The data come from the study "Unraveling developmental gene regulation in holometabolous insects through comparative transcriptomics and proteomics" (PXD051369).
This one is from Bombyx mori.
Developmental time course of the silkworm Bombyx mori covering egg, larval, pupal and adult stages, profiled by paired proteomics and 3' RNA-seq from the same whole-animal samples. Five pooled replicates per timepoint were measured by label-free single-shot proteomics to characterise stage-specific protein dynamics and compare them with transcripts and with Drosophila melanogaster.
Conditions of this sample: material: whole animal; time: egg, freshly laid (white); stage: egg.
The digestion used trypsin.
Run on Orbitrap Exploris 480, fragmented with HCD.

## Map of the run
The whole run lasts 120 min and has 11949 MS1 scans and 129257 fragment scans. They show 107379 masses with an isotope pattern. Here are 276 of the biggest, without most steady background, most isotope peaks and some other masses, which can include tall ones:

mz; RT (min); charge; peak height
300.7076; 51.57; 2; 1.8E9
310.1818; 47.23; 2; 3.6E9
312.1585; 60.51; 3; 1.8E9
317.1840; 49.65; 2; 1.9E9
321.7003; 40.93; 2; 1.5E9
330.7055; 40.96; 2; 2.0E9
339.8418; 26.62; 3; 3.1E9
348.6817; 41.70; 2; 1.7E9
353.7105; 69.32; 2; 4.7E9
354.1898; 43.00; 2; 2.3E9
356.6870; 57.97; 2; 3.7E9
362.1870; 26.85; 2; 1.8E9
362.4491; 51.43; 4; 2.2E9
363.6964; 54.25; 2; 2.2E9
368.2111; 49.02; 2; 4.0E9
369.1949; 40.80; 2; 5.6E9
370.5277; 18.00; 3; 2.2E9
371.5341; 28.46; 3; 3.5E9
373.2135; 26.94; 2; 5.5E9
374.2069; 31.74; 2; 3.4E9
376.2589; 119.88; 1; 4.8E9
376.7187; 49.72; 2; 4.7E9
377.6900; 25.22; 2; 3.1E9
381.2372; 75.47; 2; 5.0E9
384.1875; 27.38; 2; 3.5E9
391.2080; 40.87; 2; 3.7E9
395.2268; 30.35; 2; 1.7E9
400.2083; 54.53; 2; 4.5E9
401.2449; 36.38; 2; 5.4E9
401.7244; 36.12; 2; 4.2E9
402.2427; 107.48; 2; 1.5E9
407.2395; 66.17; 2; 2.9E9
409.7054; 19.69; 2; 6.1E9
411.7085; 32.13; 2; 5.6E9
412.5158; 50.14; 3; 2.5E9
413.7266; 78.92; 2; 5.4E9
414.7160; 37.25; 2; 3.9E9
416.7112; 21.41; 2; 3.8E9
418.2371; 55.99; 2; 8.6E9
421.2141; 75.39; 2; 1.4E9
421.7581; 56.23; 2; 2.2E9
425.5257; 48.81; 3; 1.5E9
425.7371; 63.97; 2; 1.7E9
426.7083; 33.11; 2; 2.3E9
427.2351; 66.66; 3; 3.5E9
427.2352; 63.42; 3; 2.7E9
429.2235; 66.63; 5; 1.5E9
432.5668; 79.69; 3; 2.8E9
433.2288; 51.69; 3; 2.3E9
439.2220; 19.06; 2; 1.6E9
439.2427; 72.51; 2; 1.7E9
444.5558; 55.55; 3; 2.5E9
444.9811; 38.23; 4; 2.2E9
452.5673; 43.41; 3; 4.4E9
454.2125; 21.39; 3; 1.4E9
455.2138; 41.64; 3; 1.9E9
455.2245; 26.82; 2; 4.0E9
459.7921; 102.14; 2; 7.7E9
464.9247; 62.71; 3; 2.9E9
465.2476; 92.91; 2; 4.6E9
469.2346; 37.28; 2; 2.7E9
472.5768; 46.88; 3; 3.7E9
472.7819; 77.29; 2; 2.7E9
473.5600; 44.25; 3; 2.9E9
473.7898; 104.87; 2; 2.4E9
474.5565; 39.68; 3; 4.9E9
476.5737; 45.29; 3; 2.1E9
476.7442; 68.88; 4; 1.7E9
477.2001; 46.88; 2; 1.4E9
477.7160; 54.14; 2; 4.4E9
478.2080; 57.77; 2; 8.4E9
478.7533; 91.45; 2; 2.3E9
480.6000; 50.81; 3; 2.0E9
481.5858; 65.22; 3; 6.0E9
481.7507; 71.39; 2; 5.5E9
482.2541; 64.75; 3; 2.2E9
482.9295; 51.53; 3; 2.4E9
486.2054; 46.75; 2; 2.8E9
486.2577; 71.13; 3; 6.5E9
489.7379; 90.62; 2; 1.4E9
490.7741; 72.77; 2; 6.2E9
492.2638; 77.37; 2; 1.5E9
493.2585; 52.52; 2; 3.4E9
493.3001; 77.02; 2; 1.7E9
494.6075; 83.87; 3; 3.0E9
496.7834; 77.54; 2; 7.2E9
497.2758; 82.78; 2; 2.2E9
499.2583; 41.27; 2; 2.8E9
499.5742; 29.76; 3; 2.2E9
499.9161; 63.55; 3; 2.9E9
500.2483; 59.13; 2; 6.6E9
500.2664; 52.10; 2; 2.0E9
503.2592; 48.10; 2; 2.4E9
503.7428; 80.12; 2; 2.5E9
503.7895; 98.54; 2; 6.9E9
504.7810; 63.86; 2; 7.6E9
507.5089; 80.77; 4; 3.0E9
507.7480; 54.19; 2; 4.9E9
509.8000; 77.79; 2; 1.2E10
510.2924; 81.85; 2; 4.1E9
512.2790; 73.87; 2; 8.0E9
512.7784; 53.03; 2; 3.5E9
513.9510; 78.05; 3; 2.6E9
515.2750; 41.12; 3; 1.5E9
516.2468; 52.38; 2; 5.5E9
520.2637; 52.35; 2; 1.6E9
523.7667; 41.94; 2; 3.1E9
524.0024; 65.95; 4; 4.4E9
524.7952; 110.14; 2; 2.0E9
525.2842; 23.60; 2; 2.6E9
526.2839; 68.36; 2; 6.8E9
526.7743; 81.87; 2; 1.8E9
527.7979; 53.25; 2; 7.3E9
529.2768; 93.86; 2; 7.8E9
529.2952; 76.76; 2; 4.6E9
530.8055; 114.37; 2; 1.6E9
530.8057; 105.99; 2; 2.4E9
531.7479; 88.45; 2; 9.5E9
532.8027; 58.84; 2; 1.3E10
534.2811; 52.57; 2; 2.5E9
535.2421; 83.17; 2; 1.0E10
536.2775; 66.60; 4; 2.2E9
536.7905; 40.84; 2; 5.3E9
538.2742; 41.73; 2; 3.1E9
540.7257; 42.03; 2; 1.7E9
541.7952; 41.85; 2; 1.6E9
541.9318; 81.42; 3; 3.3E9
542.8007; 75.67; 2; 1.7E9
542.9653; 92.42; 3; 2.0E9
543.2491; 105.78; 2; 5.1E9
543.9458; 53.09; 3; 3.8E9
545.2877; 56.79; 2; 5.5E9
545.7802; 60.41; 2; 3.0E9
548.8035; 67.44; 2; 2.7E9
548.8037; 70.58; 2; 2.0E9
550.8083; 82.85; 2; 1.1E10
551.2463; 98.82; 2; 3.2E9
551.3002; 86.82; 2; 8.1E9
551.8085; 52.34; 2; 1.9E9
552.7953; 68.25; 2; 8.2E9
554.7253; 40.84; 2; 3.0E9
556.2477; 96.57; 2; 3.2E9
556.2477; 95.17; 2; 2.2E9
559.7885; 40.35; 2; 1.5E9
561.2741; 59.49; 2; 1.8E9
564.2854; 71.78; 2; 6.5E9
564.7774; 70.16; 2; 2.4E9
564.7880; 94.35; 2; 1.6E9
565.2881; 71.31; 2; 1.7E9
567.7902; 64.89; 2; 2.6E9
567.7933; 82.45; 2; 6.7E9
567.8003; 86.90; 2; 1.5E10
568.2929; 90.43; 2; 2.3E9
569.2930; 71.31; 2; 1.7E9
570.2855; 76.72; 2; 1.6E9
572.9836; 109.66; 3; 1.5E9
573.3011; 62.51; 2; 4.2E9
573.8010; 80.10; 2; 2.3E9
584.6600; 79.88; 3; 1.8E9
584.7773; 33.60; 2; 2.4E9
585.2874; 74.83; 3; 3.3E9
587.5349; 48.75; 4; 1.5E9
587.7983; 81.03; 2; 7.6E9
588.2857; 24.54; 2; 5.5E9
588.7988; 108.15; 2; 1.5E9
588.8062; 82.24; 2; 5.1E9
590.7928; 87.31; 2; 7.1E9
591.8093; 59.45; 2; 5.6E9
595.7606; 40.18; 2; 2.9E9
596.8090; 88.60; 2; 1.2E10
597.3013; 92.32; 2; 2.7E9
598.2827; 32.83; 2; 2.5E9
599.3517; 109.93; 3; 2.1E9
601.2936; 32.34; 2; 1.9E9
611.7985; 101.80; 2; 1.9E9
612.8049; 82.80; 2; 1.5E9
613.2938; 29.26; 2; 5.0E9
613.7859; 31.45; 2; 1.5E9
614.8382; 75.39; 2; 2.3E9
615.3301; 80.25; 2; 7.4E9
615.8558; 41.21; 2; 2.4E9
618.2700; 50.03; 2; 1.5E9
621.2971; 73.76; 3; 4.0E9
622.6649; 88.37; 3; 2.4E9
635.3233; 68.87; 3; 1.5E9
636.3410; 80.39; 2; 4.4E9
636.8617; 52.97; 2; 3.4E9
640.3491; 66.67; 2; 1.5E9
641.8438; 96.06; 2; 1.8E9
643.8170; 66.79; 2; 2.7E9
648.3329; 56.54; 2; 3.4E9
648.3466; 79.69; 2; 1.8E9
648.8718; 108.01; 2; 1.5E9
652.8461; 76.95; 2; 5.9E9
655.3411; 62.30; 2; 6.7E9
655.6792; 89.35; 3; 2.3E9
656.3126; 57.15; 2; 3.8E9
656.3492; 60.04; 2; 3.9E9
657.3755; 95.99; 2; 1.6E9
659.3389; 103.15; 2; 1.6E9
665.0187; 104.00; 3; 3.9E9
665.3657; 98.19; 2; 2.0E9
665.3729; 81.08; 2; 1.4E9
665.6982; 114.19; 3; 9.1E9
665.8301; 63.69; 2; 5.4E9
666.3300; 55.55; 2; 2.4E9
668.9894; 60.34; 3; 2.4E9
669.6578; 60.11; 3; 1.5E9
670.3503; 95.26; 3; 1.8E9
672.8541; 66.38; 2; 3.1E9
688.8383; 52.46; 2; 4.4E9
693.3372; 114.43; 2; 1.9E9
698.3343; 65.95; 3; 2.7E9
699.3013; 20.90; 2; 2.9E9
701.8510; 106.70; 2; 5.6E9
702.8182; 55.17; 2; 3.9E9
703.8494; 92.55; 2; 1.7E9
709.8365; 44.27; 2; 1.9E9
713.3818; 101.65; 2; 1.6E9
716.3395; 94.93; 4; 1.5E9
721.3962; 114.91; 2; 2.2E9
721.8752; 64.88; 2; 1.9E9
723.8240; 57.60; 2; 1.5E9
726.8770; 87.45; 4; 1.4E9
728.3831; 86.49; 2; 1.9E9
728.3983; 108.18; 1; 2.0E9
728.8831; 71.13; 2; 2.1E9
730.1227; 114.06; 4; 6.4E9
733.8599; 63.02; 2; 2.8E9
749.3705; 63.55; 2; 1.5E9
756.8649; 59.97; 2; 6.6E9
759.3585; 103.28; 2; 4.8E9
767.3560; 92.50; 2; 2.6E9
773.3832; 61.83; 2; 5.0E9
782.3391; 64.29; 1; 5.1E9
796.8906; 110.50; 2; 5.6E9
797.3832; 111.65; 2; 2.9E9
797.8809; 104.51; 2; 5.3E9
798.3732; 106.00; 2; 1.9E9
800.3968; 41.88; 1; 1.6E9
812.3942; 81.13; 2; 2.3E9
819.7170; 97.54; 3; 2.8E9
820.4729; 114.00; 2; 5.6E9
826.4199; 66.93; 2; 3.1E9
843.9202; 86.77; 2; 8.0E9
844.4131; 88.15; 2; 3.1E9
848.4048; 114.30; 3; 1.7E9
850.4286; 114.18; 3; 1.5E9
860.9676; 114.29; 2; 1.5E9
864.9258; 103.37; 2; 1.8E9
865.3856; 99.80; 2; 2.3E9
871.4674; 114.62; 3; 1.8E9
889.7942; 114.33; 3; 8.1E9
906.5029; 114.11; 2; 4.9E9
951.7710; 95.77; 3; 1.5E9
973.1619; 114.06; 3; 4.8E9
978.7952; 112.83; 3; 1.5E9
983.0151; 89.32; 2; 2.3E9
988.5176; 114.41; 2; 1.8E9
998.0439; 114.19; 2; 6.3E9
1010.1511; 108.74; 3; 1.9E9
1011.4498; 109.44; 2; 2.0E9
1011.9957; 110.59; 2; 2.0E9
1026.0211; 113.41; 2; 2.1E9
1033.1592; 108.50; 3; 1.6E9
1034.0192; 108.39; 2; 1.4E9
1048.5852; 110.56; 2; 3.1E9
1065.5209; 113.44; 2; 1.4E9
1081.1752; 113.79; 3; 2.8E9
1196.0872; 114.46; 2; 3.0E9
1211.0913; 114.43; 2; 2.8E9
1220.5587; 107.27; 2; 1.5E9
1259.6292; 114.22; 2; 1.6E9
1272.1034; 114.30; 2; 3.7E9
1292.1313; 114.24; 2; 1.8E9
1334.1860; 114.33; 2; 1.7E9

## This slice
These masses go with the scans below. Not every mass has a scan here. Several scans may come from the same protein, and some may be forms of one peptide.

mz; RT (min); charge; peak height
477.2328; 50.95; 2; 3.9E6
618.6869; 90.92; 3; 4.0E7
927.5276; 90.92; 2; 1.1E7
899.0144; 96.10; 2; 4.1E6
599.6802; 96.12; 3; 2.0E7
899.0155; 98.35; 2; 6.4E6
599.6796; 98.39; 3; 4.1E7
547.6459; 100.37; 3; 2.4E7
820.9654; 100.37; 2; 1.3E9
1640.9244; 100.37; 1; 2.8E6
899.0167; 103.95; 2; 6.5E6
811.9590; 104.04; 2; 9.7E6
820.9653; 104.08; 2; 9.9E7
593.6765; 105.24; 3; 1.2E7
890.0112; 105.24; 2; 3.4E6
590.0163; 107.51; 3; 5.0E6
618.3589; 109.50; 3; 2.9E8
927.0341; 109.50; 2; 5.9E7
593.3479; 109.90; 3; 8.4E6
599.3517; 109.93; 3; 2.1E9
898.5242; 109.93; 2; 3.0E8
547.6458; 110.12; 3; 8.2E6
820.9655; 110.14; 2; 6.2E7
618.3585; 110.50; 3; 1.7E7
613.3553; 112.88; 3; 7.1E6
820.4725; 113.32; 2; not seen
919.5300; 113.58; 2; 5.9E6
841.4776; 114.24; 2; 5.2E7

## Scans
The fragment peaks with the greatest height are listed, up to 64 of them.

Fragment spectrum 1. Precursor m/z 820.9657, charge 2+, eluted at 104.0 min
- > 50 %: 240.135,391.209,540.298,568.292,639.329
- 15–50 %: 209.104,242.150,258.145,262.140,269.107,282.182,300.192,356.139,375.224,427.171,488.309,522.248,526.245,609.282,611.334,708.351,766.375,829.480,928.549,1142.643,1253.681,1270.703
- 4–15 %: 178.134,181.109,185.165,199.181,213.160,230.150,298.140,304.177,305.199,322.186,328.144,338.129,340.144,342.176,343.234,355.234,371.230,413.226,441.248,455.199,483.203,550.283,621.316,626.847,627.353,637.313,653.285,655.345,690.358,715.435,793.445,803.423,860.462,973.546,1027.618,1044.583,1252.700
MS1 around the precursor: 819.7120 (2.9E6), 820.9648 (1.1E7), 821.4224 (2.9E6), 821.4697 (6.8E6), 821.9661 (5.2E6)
Best match: GSIIQN(deam)VVNNLIIDK (99%)
Source protein: Low molecular mass lipoprotein PBMHPC-23 (P09338) (or a close relative)
Annotated peaks: [(230.150, "a3"), (240.135, "b3-H2O"), (258.145, "b3"), (262.140, "y2"), (342.176, "internal-NNL"), (343.234, "a4"), (355.234, "internal-IIQ"), (371.230, "b4"), (375.224, "y3"), (441.248, "internal-VNNL"), (488.309, "y4"), (626.847, "y11-H2O^2+"), (627.353, "y11-H2O^2+ M+1"), (715.435, "y6"), (829.480, "y7"), (928.549, "y8"), (1027.618, "y9"), (1142.643, "y10"), (1252.700, "y11-H2O"), (1253.681, "y11-NH3"), (1270.703, "y11")]

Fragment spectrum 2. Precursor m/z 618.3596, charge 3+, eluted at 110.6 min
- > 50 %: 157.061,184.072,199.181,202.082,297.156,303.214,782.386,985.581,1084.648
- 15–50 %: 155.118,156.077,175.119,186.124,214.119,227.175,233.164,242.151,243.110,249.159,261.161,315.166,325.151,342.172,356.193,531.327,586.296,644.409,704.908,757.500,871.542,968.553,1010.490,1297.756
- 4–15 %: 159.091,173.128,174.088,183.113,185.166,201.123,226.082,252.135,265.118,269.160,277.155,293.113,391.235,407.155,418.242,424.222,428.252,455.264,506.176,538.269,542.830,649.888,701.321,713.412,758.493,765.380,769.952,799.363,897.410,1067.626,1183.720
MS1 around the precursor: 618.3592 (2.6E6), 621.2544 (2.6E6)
Best match: (cam)-GSIIQNVVNNLIIDKR (75%)
Source protein: Low molecular mass lipoprotein PBMHPC-23 (P09338), if the peptide is right
Annotated peaks: [(173.128, "internal-SI-CO"), (174.088, "a2"), (175.119, "y1"), (183.113, "internal-SI-H2O"), (184.072, "b2-H2O"), (186.124, "internal-NV-CO"), (199.181, "internal-II-CO"), (201.123, "internal-SI"), (202.082, "b2"), (214.119, "internal-NV"), (227.175, "internal-II"), (242.151, "internal-IQ"), (243.110, "internal-QN"), (297.156, "b3-H2O"), (303.214, "y2"), (315.166, "b3"), (356.193, "internal-IQN"), (418.242, "y3"), (428.252, "b4"), (455.264, "internal-IQNV"), (531.327, "y4"), (542.830, "y9^2+"), (644.409, "y5"), (704.908, "y12-NH3^2+"), (713.412, "y12^2+"), (757.500, "y6"), (769.952, "y13^2+"), (871.542, "y7"), (968.553, "y8-NH3"), (985.581, "y8"), (1067.626, "y9-NH3"), (1084.648, "y9"), (1183.720, "y10"), (1297.756, "y11")]

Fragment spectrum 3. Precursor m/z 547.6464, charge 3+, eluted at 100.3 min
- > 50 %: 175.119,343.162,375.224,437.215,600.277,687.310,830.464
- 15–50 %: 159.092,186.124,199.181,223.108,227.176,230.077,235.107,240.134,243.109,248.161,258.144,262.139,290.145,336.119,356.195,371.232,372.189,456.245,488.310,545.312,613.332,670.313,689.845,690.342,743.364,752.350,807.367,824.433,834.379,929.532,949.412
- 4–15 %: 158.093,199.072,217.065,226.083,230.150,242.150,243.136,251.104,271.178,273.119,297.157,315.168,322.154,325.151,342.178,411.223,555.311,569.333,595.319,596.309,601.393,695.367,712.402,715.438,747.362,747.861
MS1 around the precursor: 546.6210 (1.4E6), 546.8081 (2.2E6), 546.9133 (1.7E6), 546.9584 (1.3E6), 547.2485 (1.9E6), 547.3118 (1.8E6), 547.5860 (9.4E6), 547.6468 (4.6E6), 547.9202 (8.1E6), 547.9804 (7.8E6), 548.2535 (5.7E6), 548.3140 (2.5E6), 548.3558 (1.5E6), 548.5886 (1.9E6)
The same neutral mass as scan 1, at another charge, but 4 min earlier. A modification may sit on another residue here, which would move the fragments between the two sites. Shared peaks include scan 1's b3, b4, y2, y3, y4 and y6.
Best match: GSIIQNVVN(deam)NLIIDK (95%); or GSIIQNVVNN(deam)LIIDK (5%)
The doubt is over which residue is modified.
Source protein: Low molecular mass lipoprotein PBMHPC-23 (P09338) (or a close relative)
Annotated peaks, taking the likeliest candidate: [(230.150, "a3"), (240.134, "b3-H2O"), (258.144, "b3"), (262.139, "y2"), (342.178, "internal-QNV"), (343.162, "internal-N(deam)NL"), (356.195, "internal-IQN"), (371.232, "b4"), (375.224, "y3"), (456.245, "internal-N(deam)NLI"), (488.310, "y4"), (595.319, "b6-H2O"), (596.309, "b6-NH3"), (601.393, "y5"), (613.332, "b6"), (695.367, "b7-NH3"), (712.402, "b7"), (715.438, "y6"), (830.464, "y7"), (929.532, "y8")]

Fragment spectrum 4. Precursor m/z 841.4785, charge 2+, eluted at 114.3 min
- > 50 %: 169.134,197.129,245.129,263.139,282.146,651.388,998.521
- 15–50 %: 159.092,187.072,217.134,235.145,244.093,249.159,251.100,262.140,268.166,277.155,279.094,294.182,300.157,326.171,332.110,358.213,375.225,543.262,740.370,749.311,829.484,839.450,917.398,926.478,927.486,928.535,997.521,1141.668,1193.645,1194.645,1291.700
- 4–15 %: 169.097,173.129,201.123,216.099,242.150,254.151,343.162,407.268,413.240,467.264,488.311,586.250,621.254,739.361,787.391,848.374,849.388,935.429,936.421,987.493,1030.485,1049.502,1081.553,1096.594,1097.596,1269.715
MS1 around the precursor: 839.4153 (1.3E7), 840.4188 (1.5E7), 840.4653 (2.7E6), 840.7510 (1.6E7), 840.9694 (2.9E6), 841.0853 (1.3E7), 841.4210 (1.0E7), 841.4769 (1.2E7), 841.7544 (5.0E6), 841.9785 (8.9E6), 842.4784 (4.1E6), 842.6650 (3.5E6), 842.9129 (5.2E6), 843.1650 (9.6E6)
Compared with scan 3, the neutral mass is about 41.03 Da heavier. Shared peaks include scan 3's y2, y3 and y4.
Best match: (ac)-GSIIQNVVNNLIIDK (85%)
Source protein: Low molecular mass lipoprotein PBMHPC-23 (P09338) (or a close relative)
Annotated peaks: [(187.072, "b2"), (262.140, "y2"), (282.146, "b3-H2O"), (300.157, "b3"), (375.225, "y3"), (413.240, "b4"), (488.311, "y4"), (829.484, "y7"), (928.535, "y8"), (1081.553, "b10"), (1141.668, "y10"), (1194.645, "b11"), (1269.715, "y11")]

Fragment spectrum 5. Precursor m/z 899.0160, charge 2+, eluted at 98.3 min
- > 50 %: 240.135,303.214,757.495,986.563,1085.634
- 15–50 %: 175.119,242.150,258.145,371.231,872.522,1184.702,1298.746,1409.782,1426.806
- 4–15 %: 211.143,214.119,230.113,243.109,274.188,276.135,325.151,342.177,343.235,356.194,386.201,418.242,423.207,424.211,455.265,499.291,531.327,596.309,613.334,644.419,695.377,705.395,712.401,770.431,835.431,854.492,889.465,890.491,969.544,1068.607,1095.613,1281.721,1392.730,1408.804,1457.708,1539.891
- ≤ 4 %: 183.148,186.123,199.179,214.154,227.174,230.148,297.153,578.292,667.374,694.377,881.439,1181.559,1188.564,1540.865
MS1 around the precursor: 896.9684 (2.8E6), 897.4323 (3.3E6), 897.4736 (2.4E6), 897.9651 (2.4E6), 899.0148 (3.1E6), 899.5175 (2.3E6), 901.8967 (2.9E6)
Against scan 3, this peptide measures about 156.10 Da heavier. Recurring here: scan 3's b3, b4, b6 and b7. Moved by the same mass: that scan's y2 to 418.242 (y3 here), y3 to 531.327 (y4 here), y5 to 757.495 (y6 here), y7 to 986.563 (y8 here), y8 to 1085.634 (y9 here).
Best match: GSIIQNVVNN(deam)LIIDKR (99%)
Source protein: Low molecular mass lipoprotein PBMHPC-23 (P09338)
Annotated peaks: [(175.119, "y1"), (186.123, "internal-NV-CO"), (199.179, "internal-II-CO"), (214.119, "internal-NV"), (214.154, "internal-IQ-CO"), (227.174, "internal-II"), (230.148, "a3"), (240.135, "b3-H2O"), (242.150, "internal-IQ"), (243.109, "internal-QN"), (258.145, "b3"), (303.214, "y2"), (342.177, "internal-QNV"), (343.235, "a4"), (356.194, "internal-IQN"), (371.231, "b4"), (418.242, "y3"), (455.265, "internal-IQNV"), (499.291, "b5"), (531.327, "y4"), (596.309, "b6-NH3"), (613.334, "b6"), (695.377, "b7-NH3"), (705.395, "y12-NH3^2+"), (712.401, "b7"), (757.495, "y6"), (872.522, "y7"), (969.544, "y8-NH3"), (986.563, "y8"), (1068.607, "y9-NH3"), (1085.634, "y9"), (1184.702, "y10"), (1281.721, "y11-NH3"), (1298.746, "y11"), (1408.804, "y12-H2O"), (1409.782, "y12-NH3"), (1426.806, "y12"), (1539.891, "y13")]

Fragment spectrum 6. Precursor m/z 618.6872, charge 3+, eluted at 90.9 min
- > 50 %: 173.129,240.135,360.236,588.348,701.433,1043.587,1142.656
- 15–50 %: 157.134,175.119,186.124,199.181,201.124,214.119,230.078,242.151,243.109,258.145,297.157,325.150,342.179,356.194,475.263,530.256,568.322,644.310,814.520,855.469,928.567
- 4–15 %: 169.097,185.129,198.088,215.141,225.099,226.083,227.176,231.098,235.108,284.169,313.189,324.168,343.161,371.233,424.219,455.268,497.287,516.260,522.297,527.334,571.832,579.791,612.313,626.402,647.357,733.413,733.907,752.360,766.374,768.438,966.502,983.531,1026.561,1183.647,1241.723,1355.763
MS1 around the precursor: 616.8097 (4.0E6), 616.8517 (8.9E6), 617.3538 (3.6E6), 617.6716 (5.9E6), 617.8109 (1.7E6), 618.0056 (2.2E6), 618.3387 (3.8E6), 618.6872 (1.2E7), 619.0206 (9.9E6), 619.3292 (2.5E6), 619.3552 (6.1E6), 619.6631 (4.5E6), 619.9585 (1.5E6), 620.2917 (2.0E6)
Best match: GSIIQNVVNNLIIDK(cm)R (35%)
Source protein: Low molecular mass lipoprotein PBMHPC-23 (P09338), if the peptide is right
Annotated peaks: [(175.119, "y1"), (240.135, "b3-H2O"), (258.145, "b3"), (313.189, "internal-NVV"), (342.179, "internal-QNV"), (356.194, "internal-IQN"), (371.233, "b4"), (522.297, "y8^2+"), (571.832, "y9^2+"), (733.413, "y12-H2O^2+"), (733.907, "y12-NH3^2+"), (1026.561, "y8-NH3"), (1043.587, "y8"), (1142.656, "y9"), (1241.723, "y10"), (1355.763, "y11")]

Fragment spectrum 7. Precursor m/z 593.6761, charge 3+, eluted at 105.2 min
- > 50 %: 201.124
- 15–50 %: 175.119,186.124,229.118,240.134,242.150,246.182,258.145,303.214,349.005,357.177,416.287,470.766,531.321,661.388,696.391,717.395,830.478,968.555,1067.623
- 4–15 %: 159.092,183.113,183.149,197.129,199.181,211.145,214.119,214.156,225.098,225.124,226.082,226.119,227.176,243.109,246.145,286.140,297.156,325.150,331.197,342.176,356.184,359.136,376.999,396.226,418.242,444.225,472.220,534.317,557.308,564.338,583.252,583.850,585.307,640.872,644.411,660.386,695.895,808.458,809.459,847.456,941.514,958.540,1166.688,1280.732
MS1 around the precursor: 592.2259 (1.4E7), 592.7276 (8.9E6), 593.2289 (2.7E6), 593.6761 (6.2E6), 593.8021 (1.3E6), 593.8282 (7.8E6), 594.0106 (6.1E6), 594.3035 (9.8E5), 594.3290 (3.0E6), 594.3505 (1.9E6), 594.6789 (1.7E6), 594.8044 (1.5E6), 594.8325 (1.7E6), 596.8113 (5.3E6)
Best match: GSIIQNVVN(-nh3)NLIIDKR (35%); or GSIIQNVVNN(-nh3)LIIDKR (35%)
The doubt is over which residue is modified.
Source protein: Low molecular mass lipoprotein PBMHPC-23 (P09338), if the peptide is right
Annotated peaks, taking the likeliest candidate: [(175.119, "y1"), (240.134, "b3-H2O"), (258.145, "b3"), (303.214, "y2"), (325.150, "internal-N(-nh3)NL"), (342.176, "internal-QNV"), (418.242, "y3"), (531.321, "y4"), (534.317, "y9^2+"), (583.850, "y10^2+"), (640.872, "y11^2+"), (644.411, "y5"), (695.895, "y12-H2O^2+"), (696.391, "y12-NH3^2+"), (968.555, "y8"), (1067.623, "y9"), (1166.688, "y10"), (1280.732, "y11")]

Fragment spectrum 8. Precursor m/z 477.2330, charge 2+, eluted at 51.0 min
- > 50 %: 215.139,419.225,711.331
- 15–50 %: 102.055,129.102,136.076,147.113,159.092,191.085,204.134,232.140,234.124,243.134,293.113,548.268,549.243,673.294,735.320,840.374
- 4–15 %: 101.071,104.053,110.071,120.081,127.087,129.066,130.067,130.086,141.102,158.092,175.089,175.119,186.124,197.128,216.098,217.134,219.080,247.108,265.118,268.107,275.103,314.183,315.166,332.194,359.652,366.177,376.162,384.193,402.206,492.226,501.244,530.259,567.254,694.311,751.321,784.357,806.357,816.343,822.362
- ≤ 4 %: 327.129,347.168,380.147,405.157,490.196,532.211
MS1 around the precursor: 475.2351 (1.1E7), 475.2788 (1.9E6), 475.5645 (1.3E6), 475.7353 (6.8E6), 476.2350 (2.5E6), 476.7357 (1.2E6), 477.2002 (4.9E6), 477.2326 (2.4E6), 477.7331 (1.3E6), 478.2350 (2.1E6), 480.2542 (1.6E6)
Best match: LEYESQGK (99%)
Source protein: Low molecular mass lipoprotein PBMHPC-23 (P09338)
Annotated peaks: [(101.071, "imm Q"), (102.055, "imm E"), (129.102, "y1-H2O"), (130.086, "y1-NH3"), (136.076, "imm Y"), (147.113, "y1"), (186.124, "y2-H2O"), (204.134, "y2"), (215.139, "a2"), (216.098, "internal-SQ"), (243.134, "b2"), (265.118, "internal-EY-CO"), (275.103, "internal-EY-H2O"), (293.113, "internal-EY"), (314.183, "y3-H2O"), (315.166, "y3-NH3"), (332.194, "y3"), (347.168, "y6-H2O^2+"), (380.147, "internal-YES"), (419.225, "y4"), (530.259, "y5-H2O"), (548.268, "y5"), (694.311, "y6-NH3"), (711.331, "y6"), (822.362, "y7-H2O"), (840.374, "y7")]

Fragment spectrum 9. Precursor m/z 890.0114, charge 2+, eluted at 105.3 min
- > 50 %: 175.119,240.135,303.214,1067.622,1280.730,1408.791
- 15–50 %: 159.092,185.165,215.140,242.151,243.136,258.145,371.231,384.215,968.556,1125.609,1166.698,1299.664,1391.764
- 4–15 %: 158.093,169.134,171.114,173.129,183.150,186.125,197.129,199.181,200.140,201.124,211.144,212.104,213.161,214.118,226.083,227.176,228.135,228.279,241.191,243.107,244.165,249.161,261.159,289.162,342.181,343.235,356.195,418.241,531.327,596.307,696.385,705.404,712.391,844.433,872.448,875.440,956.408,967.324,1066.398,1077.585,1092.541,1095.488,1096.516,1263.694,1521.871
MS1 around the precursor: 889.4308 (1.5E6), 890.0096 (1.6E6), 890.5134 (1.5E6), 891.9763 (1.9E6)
Best match: GSIIQNVVN(-nh3)NLIIDKR (35%); or GSIIQNVVNN(-nh3)LIIDKR (35%)
The doubt is over which residue is modified.
Source protein: Low molecular mass lipoprotein PBMHPC-23 (P09338), if the peptide is right
Annotated peaks, taking the likeliest candidate: [(158.093, "y1-NH3"), (173.129, "internal-SI-CO"), (175.119, "y1"), (186.125, "internal-NV-CO"), (199.181, "internal-II-CO"), (200.140, "internal-NL-CO"), (201.124, "internal-SI"), (214.118, "internal-NV"), (227.176, "internal-II"), (228.135, "internal-NL"), (240.135, "b3-H2O"), (242.151, "internal-IQ"), (243.107, "internal-QN"), (258.145, "b3"), (303.214, "y2"), (343.235, "a4"), (356.195, "internal-IQN"), (371.231, "b4"), (418.241, "y3"), (531.327, "y4"), (596.307, "b6-NH3"), (696.385, "y12-NH3^2+"), (712.391, "b7"), (968.556, "y8"), (1067.622, "y9"), (1166.698, "y10"), (1263.694, "y11-NH3"), (1280.730, "y11"), (1391.764, "y12-NH3"), (1408.791, "y12"), (1521.871, "y13")]

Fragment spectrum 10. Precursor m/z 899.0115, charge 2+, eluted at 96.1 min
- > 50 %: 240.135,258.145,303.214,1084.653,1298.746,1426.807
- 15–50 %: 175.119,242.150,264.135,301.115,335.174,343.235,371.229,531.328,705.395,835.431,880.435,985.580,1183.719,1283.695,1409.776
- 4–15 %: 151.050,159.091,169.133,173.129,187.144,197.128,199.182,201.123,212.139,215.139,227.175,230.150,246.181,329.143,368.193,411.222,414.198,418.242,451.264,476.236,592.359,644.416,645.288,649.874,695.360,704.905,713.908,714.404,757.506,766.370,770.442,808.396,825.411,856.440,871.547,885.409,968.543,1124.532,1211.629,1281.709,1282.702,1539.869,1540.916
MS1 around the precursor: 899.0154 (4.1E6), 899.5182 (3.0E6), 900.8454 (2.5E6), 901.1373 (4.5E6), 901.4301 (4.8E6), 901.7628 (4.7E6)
The same precursor as scan 5, but 2 min earlier. A modification may sit on another residue here, which would move the fragments between the two sites. The peaks in common include scan 5's y1, y2, y3, y4, y6, y11, y12 and y13.
Best match: GSIIQN(deam)VVNNLIIDKR (99%)
Source protein: Low molecular mass lipoprotein PBMHPC-23 (P09338)
Annotated peaks: [(173.129, "internal-SI-CO"), (175.119, "y1"), (199.182, "internal-II-CO"), (201.123, "internal-SI"), (227.175, "internal-II"), (230.150, "a3"), (240.135, "b3-H2O"), (242.150, "internal-IQ"), (258.145, "b3"), (303.214, "y2"), (343.235, "a4"), (371.229, "b4"), (418.242, "y3"), (531.328, "y4"), (592.359, "y10^2+"), (644.416, "y5"), (649.874, "y11^2+"), (704.905, "y12-H2O^2+"), (705.395, "y12-NH3^2+"), (713.908, "y12^2+"), (714.404, "y12^2+ M+1"), (757.506, "y6"), (770.442, "y13^2+"), (871.547, "y7"), (968.543, "y8-NH3"), (985.580, "y8"), (1084.653, "y9"), (1183.719, "y10"), (1281.709, "y11-NH3"), (1282.702, "y11-NH3 M+1"), (1283.695, "y11-NH3 M+2"), (1298.746, "y11"), (1409.776, "y12-NH3"), (1426.807, "y12"), (1539.869, "y13")]

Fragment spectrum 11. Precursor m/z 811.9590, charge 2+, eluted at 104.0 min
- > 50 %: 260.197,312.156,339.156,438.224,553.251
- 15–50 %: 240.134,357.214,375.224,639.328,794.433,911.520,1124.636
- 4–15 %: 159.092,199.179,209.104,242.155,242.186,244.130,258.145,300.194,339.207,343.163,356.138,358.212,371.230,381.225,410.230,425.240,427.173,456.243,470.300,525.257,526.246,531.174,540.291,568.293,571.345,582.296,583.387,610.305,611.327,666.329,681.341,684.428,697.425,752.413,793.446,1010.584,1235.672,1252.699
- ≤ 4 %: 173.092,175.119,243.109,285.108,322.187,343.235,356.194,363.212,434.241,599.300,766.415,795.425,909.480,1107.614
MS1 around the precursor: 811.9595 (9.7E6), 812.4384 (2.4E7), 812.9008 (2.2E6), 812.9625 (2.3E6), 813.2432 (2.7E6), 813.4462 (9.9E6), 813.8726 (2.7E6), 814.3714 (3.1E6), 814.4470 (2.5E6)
Best match: GSIIQNVVN(-nh3)NLIIDK (25%); or GSIIQNVVNN(-nh3)LIIDK (15%)
The doubt is over which residue is modified.
Source protein: Low molecular mass lipoprotein PBMHPC-23 (P09338) (or a close relative), if the peptide is right
Annotated peaks, taking the likeliest candidate: [(240.134, "b3-H2O"), (244.130, "y2-H2O"), (258.145, "b3"), (343.235, "a4"), (356.194, "internal-IQN"), (357.214, "y3-H2O"), (371.230, "b4"), (375.224, "y3"), (470.300, "y4-H2O"), (583.387, "y5-H2O"), (697.425, "y6-H2O"), (795.425, "y7-NH3"), (911.520, "y8"), (1010.584, "y9"), (1107.614, "y10-NH3"), (1124.636, "y10"), (1235.672, "y11-NH3"), (1252.699, "y11")]

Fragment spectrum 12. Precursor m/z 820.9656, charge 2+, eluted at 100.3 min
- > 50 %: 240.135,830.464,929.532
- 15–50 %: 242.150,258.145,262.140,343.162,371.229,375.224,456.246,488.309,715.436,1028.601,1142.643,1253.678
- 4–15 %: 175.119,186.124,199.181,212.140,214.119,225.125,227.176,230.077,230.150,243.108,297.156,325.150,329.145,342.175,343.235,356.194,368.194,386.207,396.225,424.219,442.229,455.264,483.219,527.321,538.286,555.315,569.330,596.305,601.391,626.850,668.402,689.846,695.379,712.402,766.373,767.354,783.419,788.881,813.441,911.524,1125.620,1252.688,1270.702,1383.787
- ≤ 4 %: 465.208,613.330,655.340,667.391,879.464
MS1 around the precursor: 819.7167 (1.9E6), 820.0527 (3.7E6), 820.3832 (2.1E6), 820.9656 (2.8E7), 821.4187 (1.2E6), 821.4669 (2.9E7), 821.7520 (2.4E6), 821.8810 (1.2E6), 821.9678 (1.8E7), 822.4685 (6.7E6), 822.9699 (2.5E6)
Same precursor as scan 1, but 4 min earlier. A modification may sit on another residue here, which would move the fragments between the two sites. The peaks in common include scan 1's b3, b4, y2, y3, y4, y6, y10 and y11.
Best match: GSIIQNVVN(deam)NLIIDK (98%)
Source protein: Low molecular mass lipoprotein PBMHPC-23 (P09338) (or a close relative)
Annotated peaks: [(186.124, "internal-NV-CO"), (199.181, "internal-II-CO"), (214.119, "internal-NV"), (227.176, "internal-II"), (230.077, "internal-N(deam)N"), (230.150, "a3"), (240.135, "b3-H2O"), (242.150, "internal-IQ"), (243.108, "internal-QN"), (258.145, "b3"), (262.140, "y2"), (329.145, "internal-VN(deam)N"), (342.175, "internal-QNV"), (343.162, "internal-N(deam)NL"), (343.235, "a4"), (356.194, "internal-IQN"), (371.229, "b4"), (375.224, "y3"), (442.229, "internal-VN(deam)NL"), (455.264, "internal-IQNV"), (456.246, "internal-N(deam)NLI"), (488.309, "y4"), (596.305, "b6-NH3"), (601.391, "y5"), (613.330, "b6"), (626.850, "y11-H2O^2+"), (695.379, "b7-NH3"), (712.402, "b7"), (715.436, "y6"), (813.441, "y7-NH3"), (830.464, "y7"), (911.524, "y8-H2O"), (929.532, "y8"), (1028.601, "y9"), (1125.620, "y10-NH3"), (1142.643, "y10"), (1252.688, "y11-H2O"), (1253.678, "y11-NH3"), (1270.702, "y11"), (1383.787, "y12")]

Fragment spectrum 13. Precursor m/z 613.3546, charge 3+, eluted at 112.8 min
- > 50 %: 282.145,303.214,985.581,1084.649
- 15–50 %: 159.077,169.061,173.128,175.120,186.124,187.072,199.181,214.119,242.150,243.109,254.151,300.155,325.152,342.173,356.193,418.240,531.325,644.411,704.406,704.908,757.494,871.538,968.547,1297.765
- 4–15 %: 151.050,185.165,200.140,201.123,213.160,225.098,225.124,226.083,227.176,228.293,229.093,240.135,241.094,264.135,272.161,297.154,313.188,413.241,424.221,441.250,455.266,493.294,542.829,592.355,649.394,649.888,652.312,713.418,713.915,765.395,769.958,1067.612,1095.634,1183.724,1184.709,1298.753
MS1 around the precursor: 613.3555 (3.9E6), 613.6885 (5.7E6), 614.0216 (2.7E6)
Against scan 4, the neutral mass is about 156.10 Da heavier. Recurring here: that scan's b2, b3 and b4. Moved by the same mass: scan 4's y2 to 418.240 (y3 here), y3 to 531.325 (y4 here), y4 to 644.411 (y5 here), y7 to 985.581 (y8 here), y8 to 1084.649 (y9 here).
Best match: (ac)-GSIIQNVVNNLIIDKR (85%)
Source protein: Low molecular mass lipoprotein PBMHPC-23 (P09338)
Annotated peaks: [(159.077, "a2"), (169.061, "b2-H2O"), (173.128, "internal-SI-CO"), (175.120, "y1"), (186.124, "internal-NV-CO"), (187.072, "b2"), (199.181, "internal-II-CO"), (201.123, "internal-SI"), (214.119, "internal-NV"), (227.176, "internal-II"), (229.093, "internal-NN"), (242.150, "internal-IQ"), (243.109, "internal-QN"), (272.161, "a3"), (282.145, "b3-H2O"), (300.155, "b3"), (303.214, "y2"), (313.188, "internal-NVV"), (356.193, "internal-IQN"), (413.241, "b4"), (418.240, "y3"), (441.250, "internal-QNVV"), (455.266, "internal-IQNV"), (493.294, "y8^2+"), (531.325, "y4"), (542.829, "y9^2+"), (592.355, "y10^2+"), (644.411, "y5"), (704.406, "y12-H2O^2+"), (704.908, "y12-NH3^2+"), (713.418, "y12^2+"), (713.915, "y12^2+ M+1"), (757.494, "y6"), (769.958, "y13^2+"), (871.538, "y7"), (968.547, "y8-NH3"), (985.581, "y8"), (1067.612, "y9-NH3"), (1084.649, "y9"), (1183.724, "y10"), (1297.765, "y11")]

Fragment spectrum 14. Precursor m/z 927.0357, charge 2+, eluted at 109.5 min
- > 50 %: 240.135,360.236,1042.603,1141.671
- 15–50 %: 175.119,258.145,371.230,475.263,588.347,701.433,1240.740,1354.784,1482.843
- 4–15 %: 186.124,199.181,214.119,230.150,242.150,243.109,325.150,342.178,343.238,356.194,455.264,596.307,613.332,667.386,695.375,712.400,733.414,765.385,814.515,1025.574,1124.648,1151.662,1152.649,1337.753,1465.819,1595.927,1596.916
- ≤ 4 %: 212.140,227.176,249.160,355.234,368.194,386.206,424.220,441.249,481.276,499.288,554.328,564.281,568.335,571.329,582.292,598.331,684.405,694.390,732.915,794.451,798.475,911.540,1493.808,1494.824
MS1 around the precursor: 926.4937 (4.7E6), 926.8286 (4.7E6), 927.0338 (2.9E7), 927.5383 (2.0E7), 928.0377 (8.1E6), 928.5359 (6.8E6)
Compared with scan 5, the neutral mass is about 56.04 Da heavier. Recurring here: that scan's b3, b4, b5, b6, b7 and y1. Moved by the same mass: scan 5's y8 to 1042.603, y9 to 1141.671, y10 to 1240.740, y11 to 1354.784, y12 to 1482.843.
Best match: GSIIQNVVNNLIIDK(cam)R (90%)
Source protein: Low molecular mass lipoprotein PBMHPC-23 (P09338)
Annotated peaks: [(175.119, "y1"), (186.124, "internal-NV-CO"), (199.181, "internal-II-CO"), (214.119, "internal-NV"), (227.176, "internal-II"), (230.150, "a3"), (240.135, "b3-H2O"), (242.150, "internal-IQ"), (243.109, "internal-QN"), (258.145, "b3"), (342.178, "internal-QNV"), (355.234, "internal-IIQ"), (356.194, "internal-IQN"), (360.236, "y2"), (371.230, "b4"), (441.249, "internal-QNVV"), (455.264, "internal-IQNV"), (475.263, "y3"), (481.276, "b5-H2O"), (499.288, "b5"), (588.347, "y4"), (596.307, "b6-NH3"), (613.332, "b6"), (684.405, "y5-NH3"), (694.390, "b7-H2O"), (695.375, "b7-NH3"), (701.433, "y5"), (712.400, "b7"), (732.915, "y12-H2O^2+"), (733.414, "y12-NH3^2+"), (814.515, "y6"), (911.540, "y7-NH3"), (1025.574, "y8-NH3"), (1042.603, "y8"), (1124.648, "y9-NH3"), (1141.671, "y9"), (1152.649, "b11"), (1240.740, "y10"), (1337.753, "y11-NH3"), (1354.784, "y11"), (1465.819, "y12-NH3"), (1482.843, "y12"), (1595.927, "y13")]

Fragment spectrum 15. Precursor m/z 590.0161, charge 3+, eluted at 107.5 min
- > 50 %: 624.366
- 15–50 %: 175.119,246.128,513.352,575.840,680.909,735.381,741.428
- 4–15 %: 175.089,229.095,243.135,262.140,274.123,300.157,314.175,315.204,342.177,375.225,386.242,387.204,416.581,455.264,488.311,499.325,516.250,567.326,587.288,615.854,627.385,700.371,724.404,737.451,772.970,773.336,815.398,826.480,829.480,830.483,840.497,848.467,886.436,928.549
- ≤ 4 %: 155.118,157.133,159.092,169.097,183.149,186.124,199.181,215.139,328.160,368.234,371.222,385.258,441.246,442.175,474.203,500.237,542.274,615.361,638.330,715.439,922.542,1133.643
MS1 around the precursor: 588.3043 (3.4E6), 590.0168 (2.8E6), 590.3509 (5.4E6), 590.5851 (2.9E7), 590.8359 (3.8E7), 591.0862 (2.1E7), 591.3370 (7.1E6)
Relative to scan 4, the neutral mass is about 86.08 Da heavier. Recurring here: scan 4's y2, y3, y4, y7 and y8. Shifted by that mass: that scan's b3 to 386.242 (b4 here), b4 to 499.325 (b5 here).
Best match: KGSIIQNVVNNLIIDK (99%)
Source protein: Low molecular mass lipoprotein PBMHPC-23 (P09338) (or a close relative)
Annotated peaks: [(169.097, "b2-NH3"), (186.124, "b2"), (262.140, "y2"), (368.234, "b4-H2O"), (371.222, "b7^2+"), (375.225, "y3"), (386.242, "b4"), (488.311, "y4"), (499.325, "b5"), (627.385, "b6"), (715.439, "y6"), (724.404, "b7-NH3"), (741.428, "b7"), (829.480, "y7"), (840.497, "b8"), (922.542, "b9-NH3"), (928.549, "y8")]

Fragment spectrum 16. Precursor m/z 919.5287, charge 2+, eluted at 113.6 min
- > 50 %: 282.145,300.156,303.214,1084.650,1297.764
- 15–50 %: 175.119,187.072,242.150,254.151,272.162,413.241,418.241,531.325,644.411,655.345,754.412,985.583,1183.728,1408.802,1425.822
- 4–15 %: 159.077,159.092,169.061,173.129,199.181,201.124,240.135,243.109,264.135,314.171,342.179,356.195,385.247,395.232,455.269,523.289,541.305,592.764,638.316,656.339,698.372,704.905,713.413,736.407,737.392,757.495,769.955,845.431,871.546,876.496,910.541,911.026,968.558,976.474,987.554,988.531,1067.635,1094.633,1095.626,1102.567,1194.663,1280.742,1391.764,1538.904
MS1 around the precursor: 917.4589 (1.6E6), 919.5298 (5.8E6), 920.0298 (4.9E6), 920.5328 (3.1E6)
Best match: (ac)-GSIIQNVVNNLIIDKR (40%)
Source protein: Low molecular mass lipoprotein PBMHPC-23 (P09338), if the peptide is right
Annotated peaks: [(159.077, "a2"), (169.061, "b2-H2O"), (173.129, "internal-SI-CO"), (175.119, "y1"), (187.072, "b2"), (201.124, "internal-SI"), (242.150, "internal-IQ"), (243.109, "internal-QN"), (272.162, "a3"), (282.145, "b3-H2O"), (300.156, "b3"), (303.214, "y2"), (342.179, "internal-QNV"), (356.195, "internal-IQN"), (385.247, "a4"), (395.232, "b4-H2O"), (413.241, "b4"), (418.241, "y3"), (523.289, "b5-H2O"), (531.325, "y4"), (638.316, "b6-NH3"), (644.411, "y5"), (655.345, "b6"), (704.905, "y12-NH3^2+"), (713.413, "y12^2+"), (736.407, "b7-H2O"), (754.412, "b7"), (757.495, "y6"), (769.955, "y13^2+"), (871.546, "y7"), (911.026, "precursor-NH3^2+"), (968.558, "y8-NH3"), (985.583, "y8"), (1084.650, "y9"), (1183.728, "y10"), (1280.742, "y11-NH3"), (1297.764, "y11"), (1408.802, "y12-NH3"), (1425.822, "y12"), (1538.904, "y13")]

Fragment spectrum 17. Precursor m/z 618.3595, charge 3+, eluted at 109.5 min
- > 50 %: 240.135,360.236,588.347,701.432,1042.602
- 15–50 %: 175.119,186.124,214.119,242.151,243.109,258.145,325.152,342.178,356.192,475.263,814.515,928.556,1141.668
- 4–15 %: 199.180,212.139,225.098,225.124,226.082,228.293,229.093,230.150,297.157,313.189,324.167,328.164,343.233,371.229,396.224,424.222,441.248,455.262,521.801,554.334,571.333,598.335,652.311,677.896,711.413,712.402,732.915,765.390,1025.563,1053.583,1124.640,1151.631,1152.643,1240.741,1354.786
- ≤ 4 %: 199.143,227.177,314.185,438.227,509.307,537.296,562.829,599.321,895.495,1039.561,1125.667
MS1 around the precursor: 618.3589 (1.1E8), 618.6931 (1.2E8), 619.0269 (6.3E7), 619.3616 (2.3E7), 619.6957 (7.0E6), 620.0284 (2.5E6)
The same neutral mass as scan 14, in a different charge state and at about the same time. Recurring here: that scan's y3, y4, y5, y6, y8, y9, y10 and y11.
Best match: GSIIQNVVNNLIIDK(cam)R (90%)
Source protein: Low molecular mass lipoprotein PBMHPC-23 (P09338)
Annotated peaks: [(175.119, "y1"), (186.124, "internal-NV-CO"), (199.143, "internal-VV"), (199.180, "internal-II-CO"), (214.119, "internal-NV"), (227.177, "internal-II"), (229.093, "internal-NN"), (230.150, "a3"), (240.135, "b3-H2O"), (242.151, "internal-IQ"), (243.109, "internal-QN"), (258.145, "b3"), (313.189, "internal-NVV"), (328.164, "internal-VNN"), (342.178, "internal-QNV"), (343.233, "a4"), (356.192, "internal-IQN"), (360.236, "y2"), (371.229, "b4"), (441.248, "internal-QNVV"), (455.262, "internal-IQNV"), (475.263, "y3"), (521.801, "y8^2+"), (562.829, "y9-NH3^2+"), (571.333, "y9^2+"), (588.347, "y4"), (677.896, "y11^2+"), (701.432, "y5"), (712.402, "b7"), (732.915, "y12-H2O^2+"), (814.515, "y6"), (928.556, "y7"), (1039.561, "b10"), (1042.602, "y8"), (1124.640, "y9-NH3"), (1141.668, "y9"), (1152.643, "b11"), (1240.741, "y10"), (1354.786, "y11")]

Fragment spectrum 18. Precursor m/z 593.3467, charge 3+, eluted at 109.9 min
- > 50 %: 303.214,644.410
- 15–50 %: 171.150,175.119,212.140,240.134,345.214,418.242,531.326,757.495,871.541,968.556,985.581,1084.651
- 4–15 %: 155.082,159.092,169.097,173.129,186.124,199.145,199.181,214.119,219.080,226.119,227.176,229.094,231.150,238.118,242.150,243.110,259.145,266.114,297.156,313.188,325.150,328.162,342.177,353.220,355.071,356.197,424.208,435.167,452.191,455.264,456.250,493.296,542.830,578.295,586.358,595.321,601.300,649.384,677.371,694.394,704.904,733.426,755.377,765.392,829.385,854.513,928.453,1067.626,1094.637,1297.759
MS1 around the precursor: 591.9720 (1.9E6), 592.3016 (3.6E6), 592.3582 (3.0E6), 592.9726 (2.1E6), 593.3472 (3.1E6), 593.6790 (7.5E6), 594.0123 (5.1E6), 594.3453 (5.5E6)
Against scan 10, the neutral mass is about 18.99 Da lighter. The peaks in common include that scan's y2, y3, y4, y5, y6, y7, y8 and y9.
Best match: GS(-h2o)IIQNVVNNLIIDKR (80%)
Source protein: Low molecular mass lipoprotein PBMHPC-23 (P09338), if the peptide is right
Annotated peaks: [(171.150, "internal-VV-CO"), (175.119, "y1"), (186.124, "internal-NV-CO"), (199.145, "internal-VV"), (199.181, "internal-II-CO"), (212.140, "a3"), (214.119, "internal-NV"), (227.176, "internal-II"), (229.094, "internal-NN"), (240.134, "b3"), (242.150, "internal-IQ"), (243.110, "internal-QN"), (303.214, "y2"), (313.188, "internal-NVV"), (328.162, "internal-VNN"), (342.177, "internal-QNV"), (353.220, "b4"), (418.242, "y3"), (455.264, "internal-IQNV"), (493.296, "y8^2+"), (531.326, "y4"), (542.830, "y9^2+"), (578.295, "b6-NH3"), (595.321, "b6"), (644.410, "y5"), (649.384, "y11^2+"), (694.394, "b7"), (704.904, "y12-NH3^2+"), (757.495, "y6"), (854.513, "y7-NH3"), (871.541, "y7"), (968.556, "y8-NH3"), (985.581, "y8"), (1067.626, "y9-NH3"), (1084.651, "y9"), (1297.759, "y11")]

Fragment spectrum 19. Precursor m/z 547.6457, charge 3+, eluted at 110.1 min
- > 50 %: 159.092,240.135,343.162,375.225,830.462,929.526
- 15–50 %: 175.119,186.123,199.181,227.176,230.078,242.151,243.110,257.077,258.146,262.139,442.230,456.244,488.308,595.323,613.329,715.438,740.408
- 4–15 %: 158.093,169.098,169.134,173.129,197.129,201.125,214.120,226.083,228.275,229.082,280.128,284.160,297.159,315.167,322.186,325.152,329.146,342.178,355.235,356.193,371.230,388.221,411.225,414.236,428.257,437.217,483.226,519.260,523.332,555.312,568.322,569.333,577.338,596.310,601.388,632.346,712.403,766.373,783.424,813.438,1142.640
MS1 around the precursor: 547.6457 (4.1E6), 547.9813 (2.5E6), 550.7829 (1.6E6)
The same neutral mass as scan 12, in a different charge state, but 10 min later. The peaks in common include scan 12's y2, y3, y4, y5, y6, y7, y8 and y10.
Best match: GSIIQNVVN(deam)NLIIDK (95%)
Source protein: Low molecular mass lipoprotein PBMHPC-23 (P09338) (or a close relative)
Annotated peaks: [(173.129, "internal-SI-CO"), (186.123, "internal-NV-CO"), (199.181, "internal-II-CO"), (201.125, "internal-SI"), (214.120, "internal-NV"), (227.176, "internal-II"), (230.078, "internal-N(deam)N"), (240.135, "b3-H2O"), (242.151, "internal-IQ"), (243.110, "internal-QN"), (258.146, "b3"), (262.139, "y2"), (329.146, "internal-VN(deam)N"), (342.178, "internal-QNV"), (343.162, "internal-N(deam)NL"), (355.235, "internal-IIQ"), (356.193, "internal-IQN"), (371.230, "b4"), (375.225, "y3"), (442.230, "internal-VN(deam)NL"), (456.244, "internal-N(deam)NLI"), (488.308, "y4"), (595.323, "b6-H2O"), (596.310, "b6-NH3"), (601.388, "y5"), (613.329, "b6"), (712.403, "b7"), (715.438, "y6"), (813.438, "y7-NH3"), (830.462, "y7"), (929.526, "y8"), (1142.640, "y10")]

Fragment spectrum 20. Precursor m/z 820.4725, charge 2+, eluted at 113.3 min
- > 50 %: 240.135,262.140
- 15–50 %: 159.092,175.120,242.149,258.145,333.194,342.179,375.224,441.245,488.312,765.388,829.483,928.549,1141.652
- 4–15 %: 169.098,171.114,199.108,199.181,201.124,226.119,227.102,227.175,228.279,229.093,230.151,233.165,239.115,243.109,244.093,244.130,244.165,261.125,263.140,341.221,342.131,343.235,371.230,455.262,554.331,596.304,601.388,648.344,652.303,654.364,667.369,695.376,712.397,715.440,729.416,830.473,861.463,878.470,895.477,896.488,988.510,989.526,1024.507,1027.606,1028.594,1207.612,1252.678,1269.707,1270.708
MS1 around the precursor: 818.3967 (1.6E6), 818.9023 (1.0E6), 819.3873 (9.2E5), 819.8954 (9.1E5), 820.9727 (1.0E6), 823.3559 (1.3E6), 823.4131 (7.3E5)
Compared with scan 19, the neutral mass is about 0.98 Da lighter. The peaks in common include that scan's b3, b4, b7, y2, y3, y4, y5 and y6. Moved by the same mass: that scan's y7 to 829.483, y8 to 928.549, y10 to 1141.652.
Best match: GSIIQNVVNNLIIDK (99%)
Source protein: Low molecular mass lipoprotein PBMHPC-23 (P09338) (or a close relative)
Annotated peaks: [(199.181, "internal-II-CO"), (201.124, "internal-SI"), (227.175, "internal-II"), (229.093, "internal-NN"), (230.151, "a3"), (240.135, "b3-H2O"), (242.149, "internal-IQ"), (243.109, "internal-QN"), (244.130, "y2-H2O"), (258.145, "b3"), (262.140, "y2"), (341.221, "internal-NLI"), (342.179, "internal-QNV"), (343.235, "a4"), (371.230, "b4"), (375.224, "y3"), (441.245, "internal-QNVV"), (455.262, "internal-IQNV"), (488.312, "y4"), (596.304, "b6-NH3"), (601.388, "y5"), (695.376, "b7-NH3"), (712.397, "b7"), (715.440, "y6"), (829.483, "y7"), (928.549, "y8"), (1027.606, "y9"), (1141.652, "y10"), (1252.678, "y11-NH3"), (1269.707, "y11"), (1270.708, "y11 M+1")]

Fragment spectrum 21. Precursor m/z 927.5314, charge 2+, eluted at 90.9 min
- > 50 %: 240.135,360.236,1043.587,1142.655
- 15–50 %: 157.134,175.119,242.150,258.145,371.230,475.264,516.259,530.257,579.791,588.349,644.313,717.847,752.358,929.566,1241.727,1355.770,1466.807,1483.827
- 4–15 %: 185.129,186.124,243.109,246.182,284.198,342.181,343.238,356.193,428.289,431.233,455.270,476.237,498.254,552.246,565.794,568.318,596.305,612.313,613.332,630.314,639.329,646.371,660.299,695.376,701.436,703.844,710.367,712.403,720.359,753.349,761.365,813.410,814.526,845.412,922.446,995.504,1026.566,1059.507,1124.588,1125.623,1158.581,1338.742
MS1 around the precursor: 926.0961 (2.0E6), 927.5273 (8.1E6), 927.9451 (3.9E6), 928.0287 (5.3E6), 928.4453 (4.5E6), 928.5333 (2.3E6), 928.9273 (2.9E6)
Against scan 14, the neutral mass is about 0.99 Da heavier. Recurring here: scan 14's b3, b4, b6, b7 and y1. Shifted by that mass: scan 14's y8 to 1043.587, y9 to 1142.655, y10 to 1241.727, y11 to 1355.770, y12 to 1483.827.
Best match: GSIIQNVVNNLIIDK(cm)R (65%)
Source protein: Low molecular mass lipoprotein PBMHPC-23 (P09338), if the peptide is right
Annotated peaks: [(175.119, "y1"), (240.135, "b3-H2O"), (242.150, "internal-IQ"), (243.109, "internal-QN"), (258.145, "b3"), (356.193, "internal-IQN"), (371.230, "b4"), (596.305, "b6-NH3"), (613.332, "b6"), (695.376, "b7-NH3"), (712.403, "b7"), (1026.566, "y8-NH3"), (1043.587, "y8"), (1125.623, "y9-NH3"), (1142.655, "y9"), (1241.727, "y10"), (1338.742, "y11-NH3"), (1355.770, "y11"), (1466.807, "y12-NH3"), (1483.827, "y12")]

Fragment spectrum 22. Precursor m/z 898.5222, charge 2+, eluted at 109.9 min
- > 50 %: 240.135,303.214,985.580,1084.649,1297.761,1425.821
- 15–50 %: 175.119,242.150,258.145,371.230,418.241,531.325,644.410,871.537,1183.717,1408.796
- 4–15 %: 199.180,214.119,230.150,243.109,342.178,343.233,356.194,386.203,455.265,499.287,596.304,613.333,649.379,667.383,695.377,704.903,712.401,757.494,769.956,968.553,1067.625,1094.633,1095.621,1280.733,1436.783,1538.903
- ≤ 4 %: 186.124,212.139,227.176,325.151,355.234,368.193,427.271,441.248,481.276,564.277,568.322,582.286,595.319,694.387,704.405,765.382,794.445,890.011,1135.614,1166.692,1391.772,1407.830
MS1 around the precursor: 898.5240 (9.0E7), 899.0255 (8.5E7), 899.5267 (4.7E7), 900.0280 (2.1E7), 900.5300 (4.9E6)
Relative to scan 17, the neutral mass is about 57.03 Da lighter. Shared peaks include that scan's b3, b4, b7 and y1. Shifted by that mass: that scan's y2 to 303.214, y3 to 418.241, y4 to 531.325, y5 to 644.410, y6 to 757.494.
Best match: GSIIQNVVNNLIIDKR (99%)
Source protein: Low molecular mass lipoprotein PBMHPC-23 (P09338)
Annotated peaks: [(175.119, "y1"), (186.124, "internal-NV-CO"), (199.180, "internal-II-CO"), (214.119, "internal-NV"), (227.176, "internal-II"), (230.150, "a3"), (240.135, "b3-H2O"), (242.150, "internal-IQ"), (243.109, "internal-QN"), (258.145, "b3"), (303.214, "y2"), (342.178, "internal-QNV"), (343.233, "a4"), (355.234, "internal-IIQ"), (356.194, "internal-IQN"), (371.230, "b4"), (418.241, "y3"), (441.248, "internal-QNVV"), (455.265, "internal-IQNV"), (481.276, "b5-H2O"), (499.287, "b5"), (531.325, "y4"), (595.319, "b6-H2O"), (596.304, "b6-NH3"), (613.333, "b6"), (644.410, "y5"), (649.379, "y11^2+"), (694.387, "b7-H2O"), (695.377, "b7-NH3"), (704.405, "y12-H2O^2+"), (704.903, "y12-NH3^2+"), (712.401, "b7"), (757.494, "y6"), (769.956, "y13^2+"), (794.445, "b8-NH3"), (871.537, "y7"), (890.011, "precursor-NH3^2+"), (968.553, "y8-NH3"), (985.580, "y8"), (1067.625, "y9-NH3"), (1084.649, "y9"), (1135.614, "b11-NH3"), (1166.692, "y10-NH3"), (1183.717, "y10"), (1280.733, "y11-NH3"), (1297.761, "y11"), (1408.796, "y12-NH3"), (1425.821, "y12"), (1538.903, "y13")]

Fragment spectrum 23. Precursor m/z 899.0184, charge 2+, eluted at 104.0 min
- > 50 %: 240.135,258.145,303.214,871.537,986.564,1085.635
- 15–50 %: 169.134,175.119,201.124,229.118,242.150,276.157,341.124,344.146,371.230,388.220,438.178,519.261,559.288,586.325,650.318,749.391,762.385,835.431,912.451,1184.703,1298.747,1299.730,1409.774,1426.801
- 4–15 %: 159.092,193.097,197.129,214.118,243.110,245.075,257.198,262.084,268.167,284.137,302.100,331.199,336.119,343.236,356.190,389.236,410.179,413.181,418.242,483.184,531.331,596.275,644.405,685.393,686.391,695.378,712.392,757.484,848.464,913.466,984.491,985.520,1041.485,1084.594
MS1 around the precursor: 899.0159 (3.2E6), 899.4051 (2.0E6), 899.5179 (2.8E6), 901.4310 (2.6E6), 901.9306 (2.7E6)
Same precursor as scan 5, but 6 min later. A modification may sit on another residue here, which would move the fragments between the two sites. Recurring here: scan 5's y2, y3, y4, y8, y9, y10, y11 and y12.
Best match: GSIIQNVVN(deam)NLIIDKR (99%)
Source protein: Low molecular mass lipoprotein PBMHPC-23 (P09338)
Annotated peaks: [(175.119, "y1"), (201.124, "internal-SI"), (214.118, "internal-NV"), (229.118, "internal-ID"), (240.135, "b3-H2O"), (242.150, "internal-IQ"), (243.110, "internal-QN"), (258.145, "b3"), (303.214, "y2"), (343.236, "a4"), (356.190, "internal-IQN"), (371.230, "b4"), (418.242, "y3"), (531.331, "y4"), (644.405, "y5"), (695.378, "b7-NH3"), (712.392, "b7"), (871.537, "y7"), (986.564, "y8"), (1085.635, "y9"), (1184.703, "y10"), (1298.747, "y11"), (1409.774, "y12-NH3"), (1426.801, "y12")]

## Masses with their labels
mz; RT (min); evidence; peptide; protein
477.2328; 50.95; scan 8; LEYESQGK; Low molecular mass lipoprotein PBMHPC-23 (P09338)
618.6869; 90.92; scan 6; GSIIQNVVNNLIIDK(cm)R (only a guess); Low molecular mass lipoprotein PBMHPC-23 (P09338), if the peptide is right
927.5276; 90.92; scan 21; GSIIQNVVNNLIIDK(cm)R (uncertain); Low molecular mass lipoprotein PBMHPC-23 (P09338), if the peptide is right
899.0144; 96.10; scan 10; GSIIQN(deam)VVNNLIIDKR; Low molecular mass lipoprotein PBMHPC-23 (P09338)
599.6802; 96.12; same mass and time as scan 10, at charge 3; GSIIQN(deam)VVNNLIIDKR; Low molecular mass lipoprotein PBMHPC-23 (P09338)
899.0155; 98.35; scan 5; GSIIQNVVNN(deam)LIIDKR; Low molecular mass lipoprotein PBMHPC-23 (P09338)
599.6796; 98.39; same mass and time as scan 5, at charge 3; GSIIQNVVNN(deam)LIIDKR; Low molecular mass lipoprotein PBMHPC-23 (P09338)
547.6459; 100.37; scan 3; GSIIQNVVN(deam)NLIIDK (site uncertain); Low molecular mass lipoprotein PBMHPC-23 (P09338) (or a close relative)
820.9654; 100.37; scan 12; GSIIQNVVN(deam)NLIIDK; Low molecular mass lipoprotein PBMHPC-23 (P09338) (or a close relative)
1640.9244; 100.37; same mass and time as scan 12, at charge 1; GSIIQNVVN(deam)NLIIDK; Low molecular mass lipoprotein PBMHPC-23 (P09338) (or a close relative)
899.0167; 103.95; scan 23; GSIIQNVVN(deam)NLIIDKR; Low molecular mass lipoprotein PBMHPC-23 (P09338)
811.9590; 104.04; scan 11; GSIIQNVVN(-nh3)NLIIDK (only a guess); Low molecular mass lipoprotein PBMHPC-23 (P09338) (or a close relative), if the peptide is right
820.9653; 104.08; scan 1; GSIIQN(deam)VVNNLIIDK; Low molecular mass lipoprotein PBMHPC-23 (P09338) (or a close relative)
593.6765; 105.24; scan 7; GSIIQNVVN(-nh3)NLIIDKR (only a guess); Low molecular mass lipoprotein PBMHPC-23 (P09338), if the peptide is right
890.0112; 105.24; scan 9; GSIIQNVVN(-nh3)NLIIDKR (only a guess); Low molecular mass lipoprotein PBMHPC-23 (P09338), if the peptide is right
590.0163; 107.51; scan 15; KGSIIQNVVNNLIIDK; Low molecular mass lipoprotein PBMHPC-23 (P09338) (or a close relative)
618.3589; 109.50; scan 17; GSIIQNVVNNLIIDK(cam)R; Low molecular mass lipoprotein PBMHPC-23 (P09338)
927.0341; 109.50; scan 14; GSIIQNVVNNLIIDK(cam)R; Low molecular mass lipoprotein PBMHPC-23 (P09338)
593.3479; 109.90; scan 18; GS(-h2o)IIQNVVNNLIIDKR (uncertain); Low molecular mass lipoprotein PBMHPC-23 (P09338), if the peptide is right
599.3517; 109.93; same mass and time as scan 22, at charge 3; GSIIQNVVNNLIIDKR; Low molecular mass lipoprotein PBMHPC-23 (P09338)
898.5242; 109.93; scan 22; GSIIQNVVNNLIIDKR; Low molecular mass lipoprotein PBMHPC-23 (P09338)
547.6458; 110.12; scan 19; GSIIQNVVN(deam)NLIIDK; Low molecular mass lipoprotein PBMHPC-23 (P09338) (or a close relative)
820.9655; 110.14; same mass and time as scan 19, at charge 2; GSIIQNVVN(deam)NLIIDK; Low molecular mass lipoprotein PBMHPC-23 (P09338) (or a close relative)
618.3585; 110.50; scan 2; (cam)-GSIIQNVVNNLIIDKR (uncertain); Low molecular mass lipoprotein PBMHPC-23 (P09338), if the peptide is right
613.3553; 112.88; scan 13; (ac)-GSIIQNVVNNLIIDKR; Low molecular mass lipoprotein PBMHPC-23 (P09338)
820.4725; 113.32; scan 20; GSIIQNVVNNLIIDK; Low molecular mass lipoprotein PBMHPC-23 (P09338) (or a close relative)
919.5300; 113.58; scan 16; (ac)-GSIIQNVVNNLIIDKR (only a guess); Low molecular mass lipoprotein PBMHPC-23 (P09338), if the peptide is right
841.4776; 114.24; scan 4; (ac)-GSIIQNVVNNLIIDK; Low molecular mass lipoprotein PBMHPC-23 (P09338) (or a close relative)

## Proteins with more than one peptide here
- Scans 1, 3, 4, 5, 8, 10, 12, 13, 14, 15, 17, 19, 20, 22 and 23: 4 peptides of Low molecular mass lipoprotein PBMHPC-23 (P09338). These scans cover residues 54-77 of its 264 residues. 2 of the peptides could also come from a close relative. Scans 2, 6, 7, 9, 11, 16, 18 and 21 may belong here too.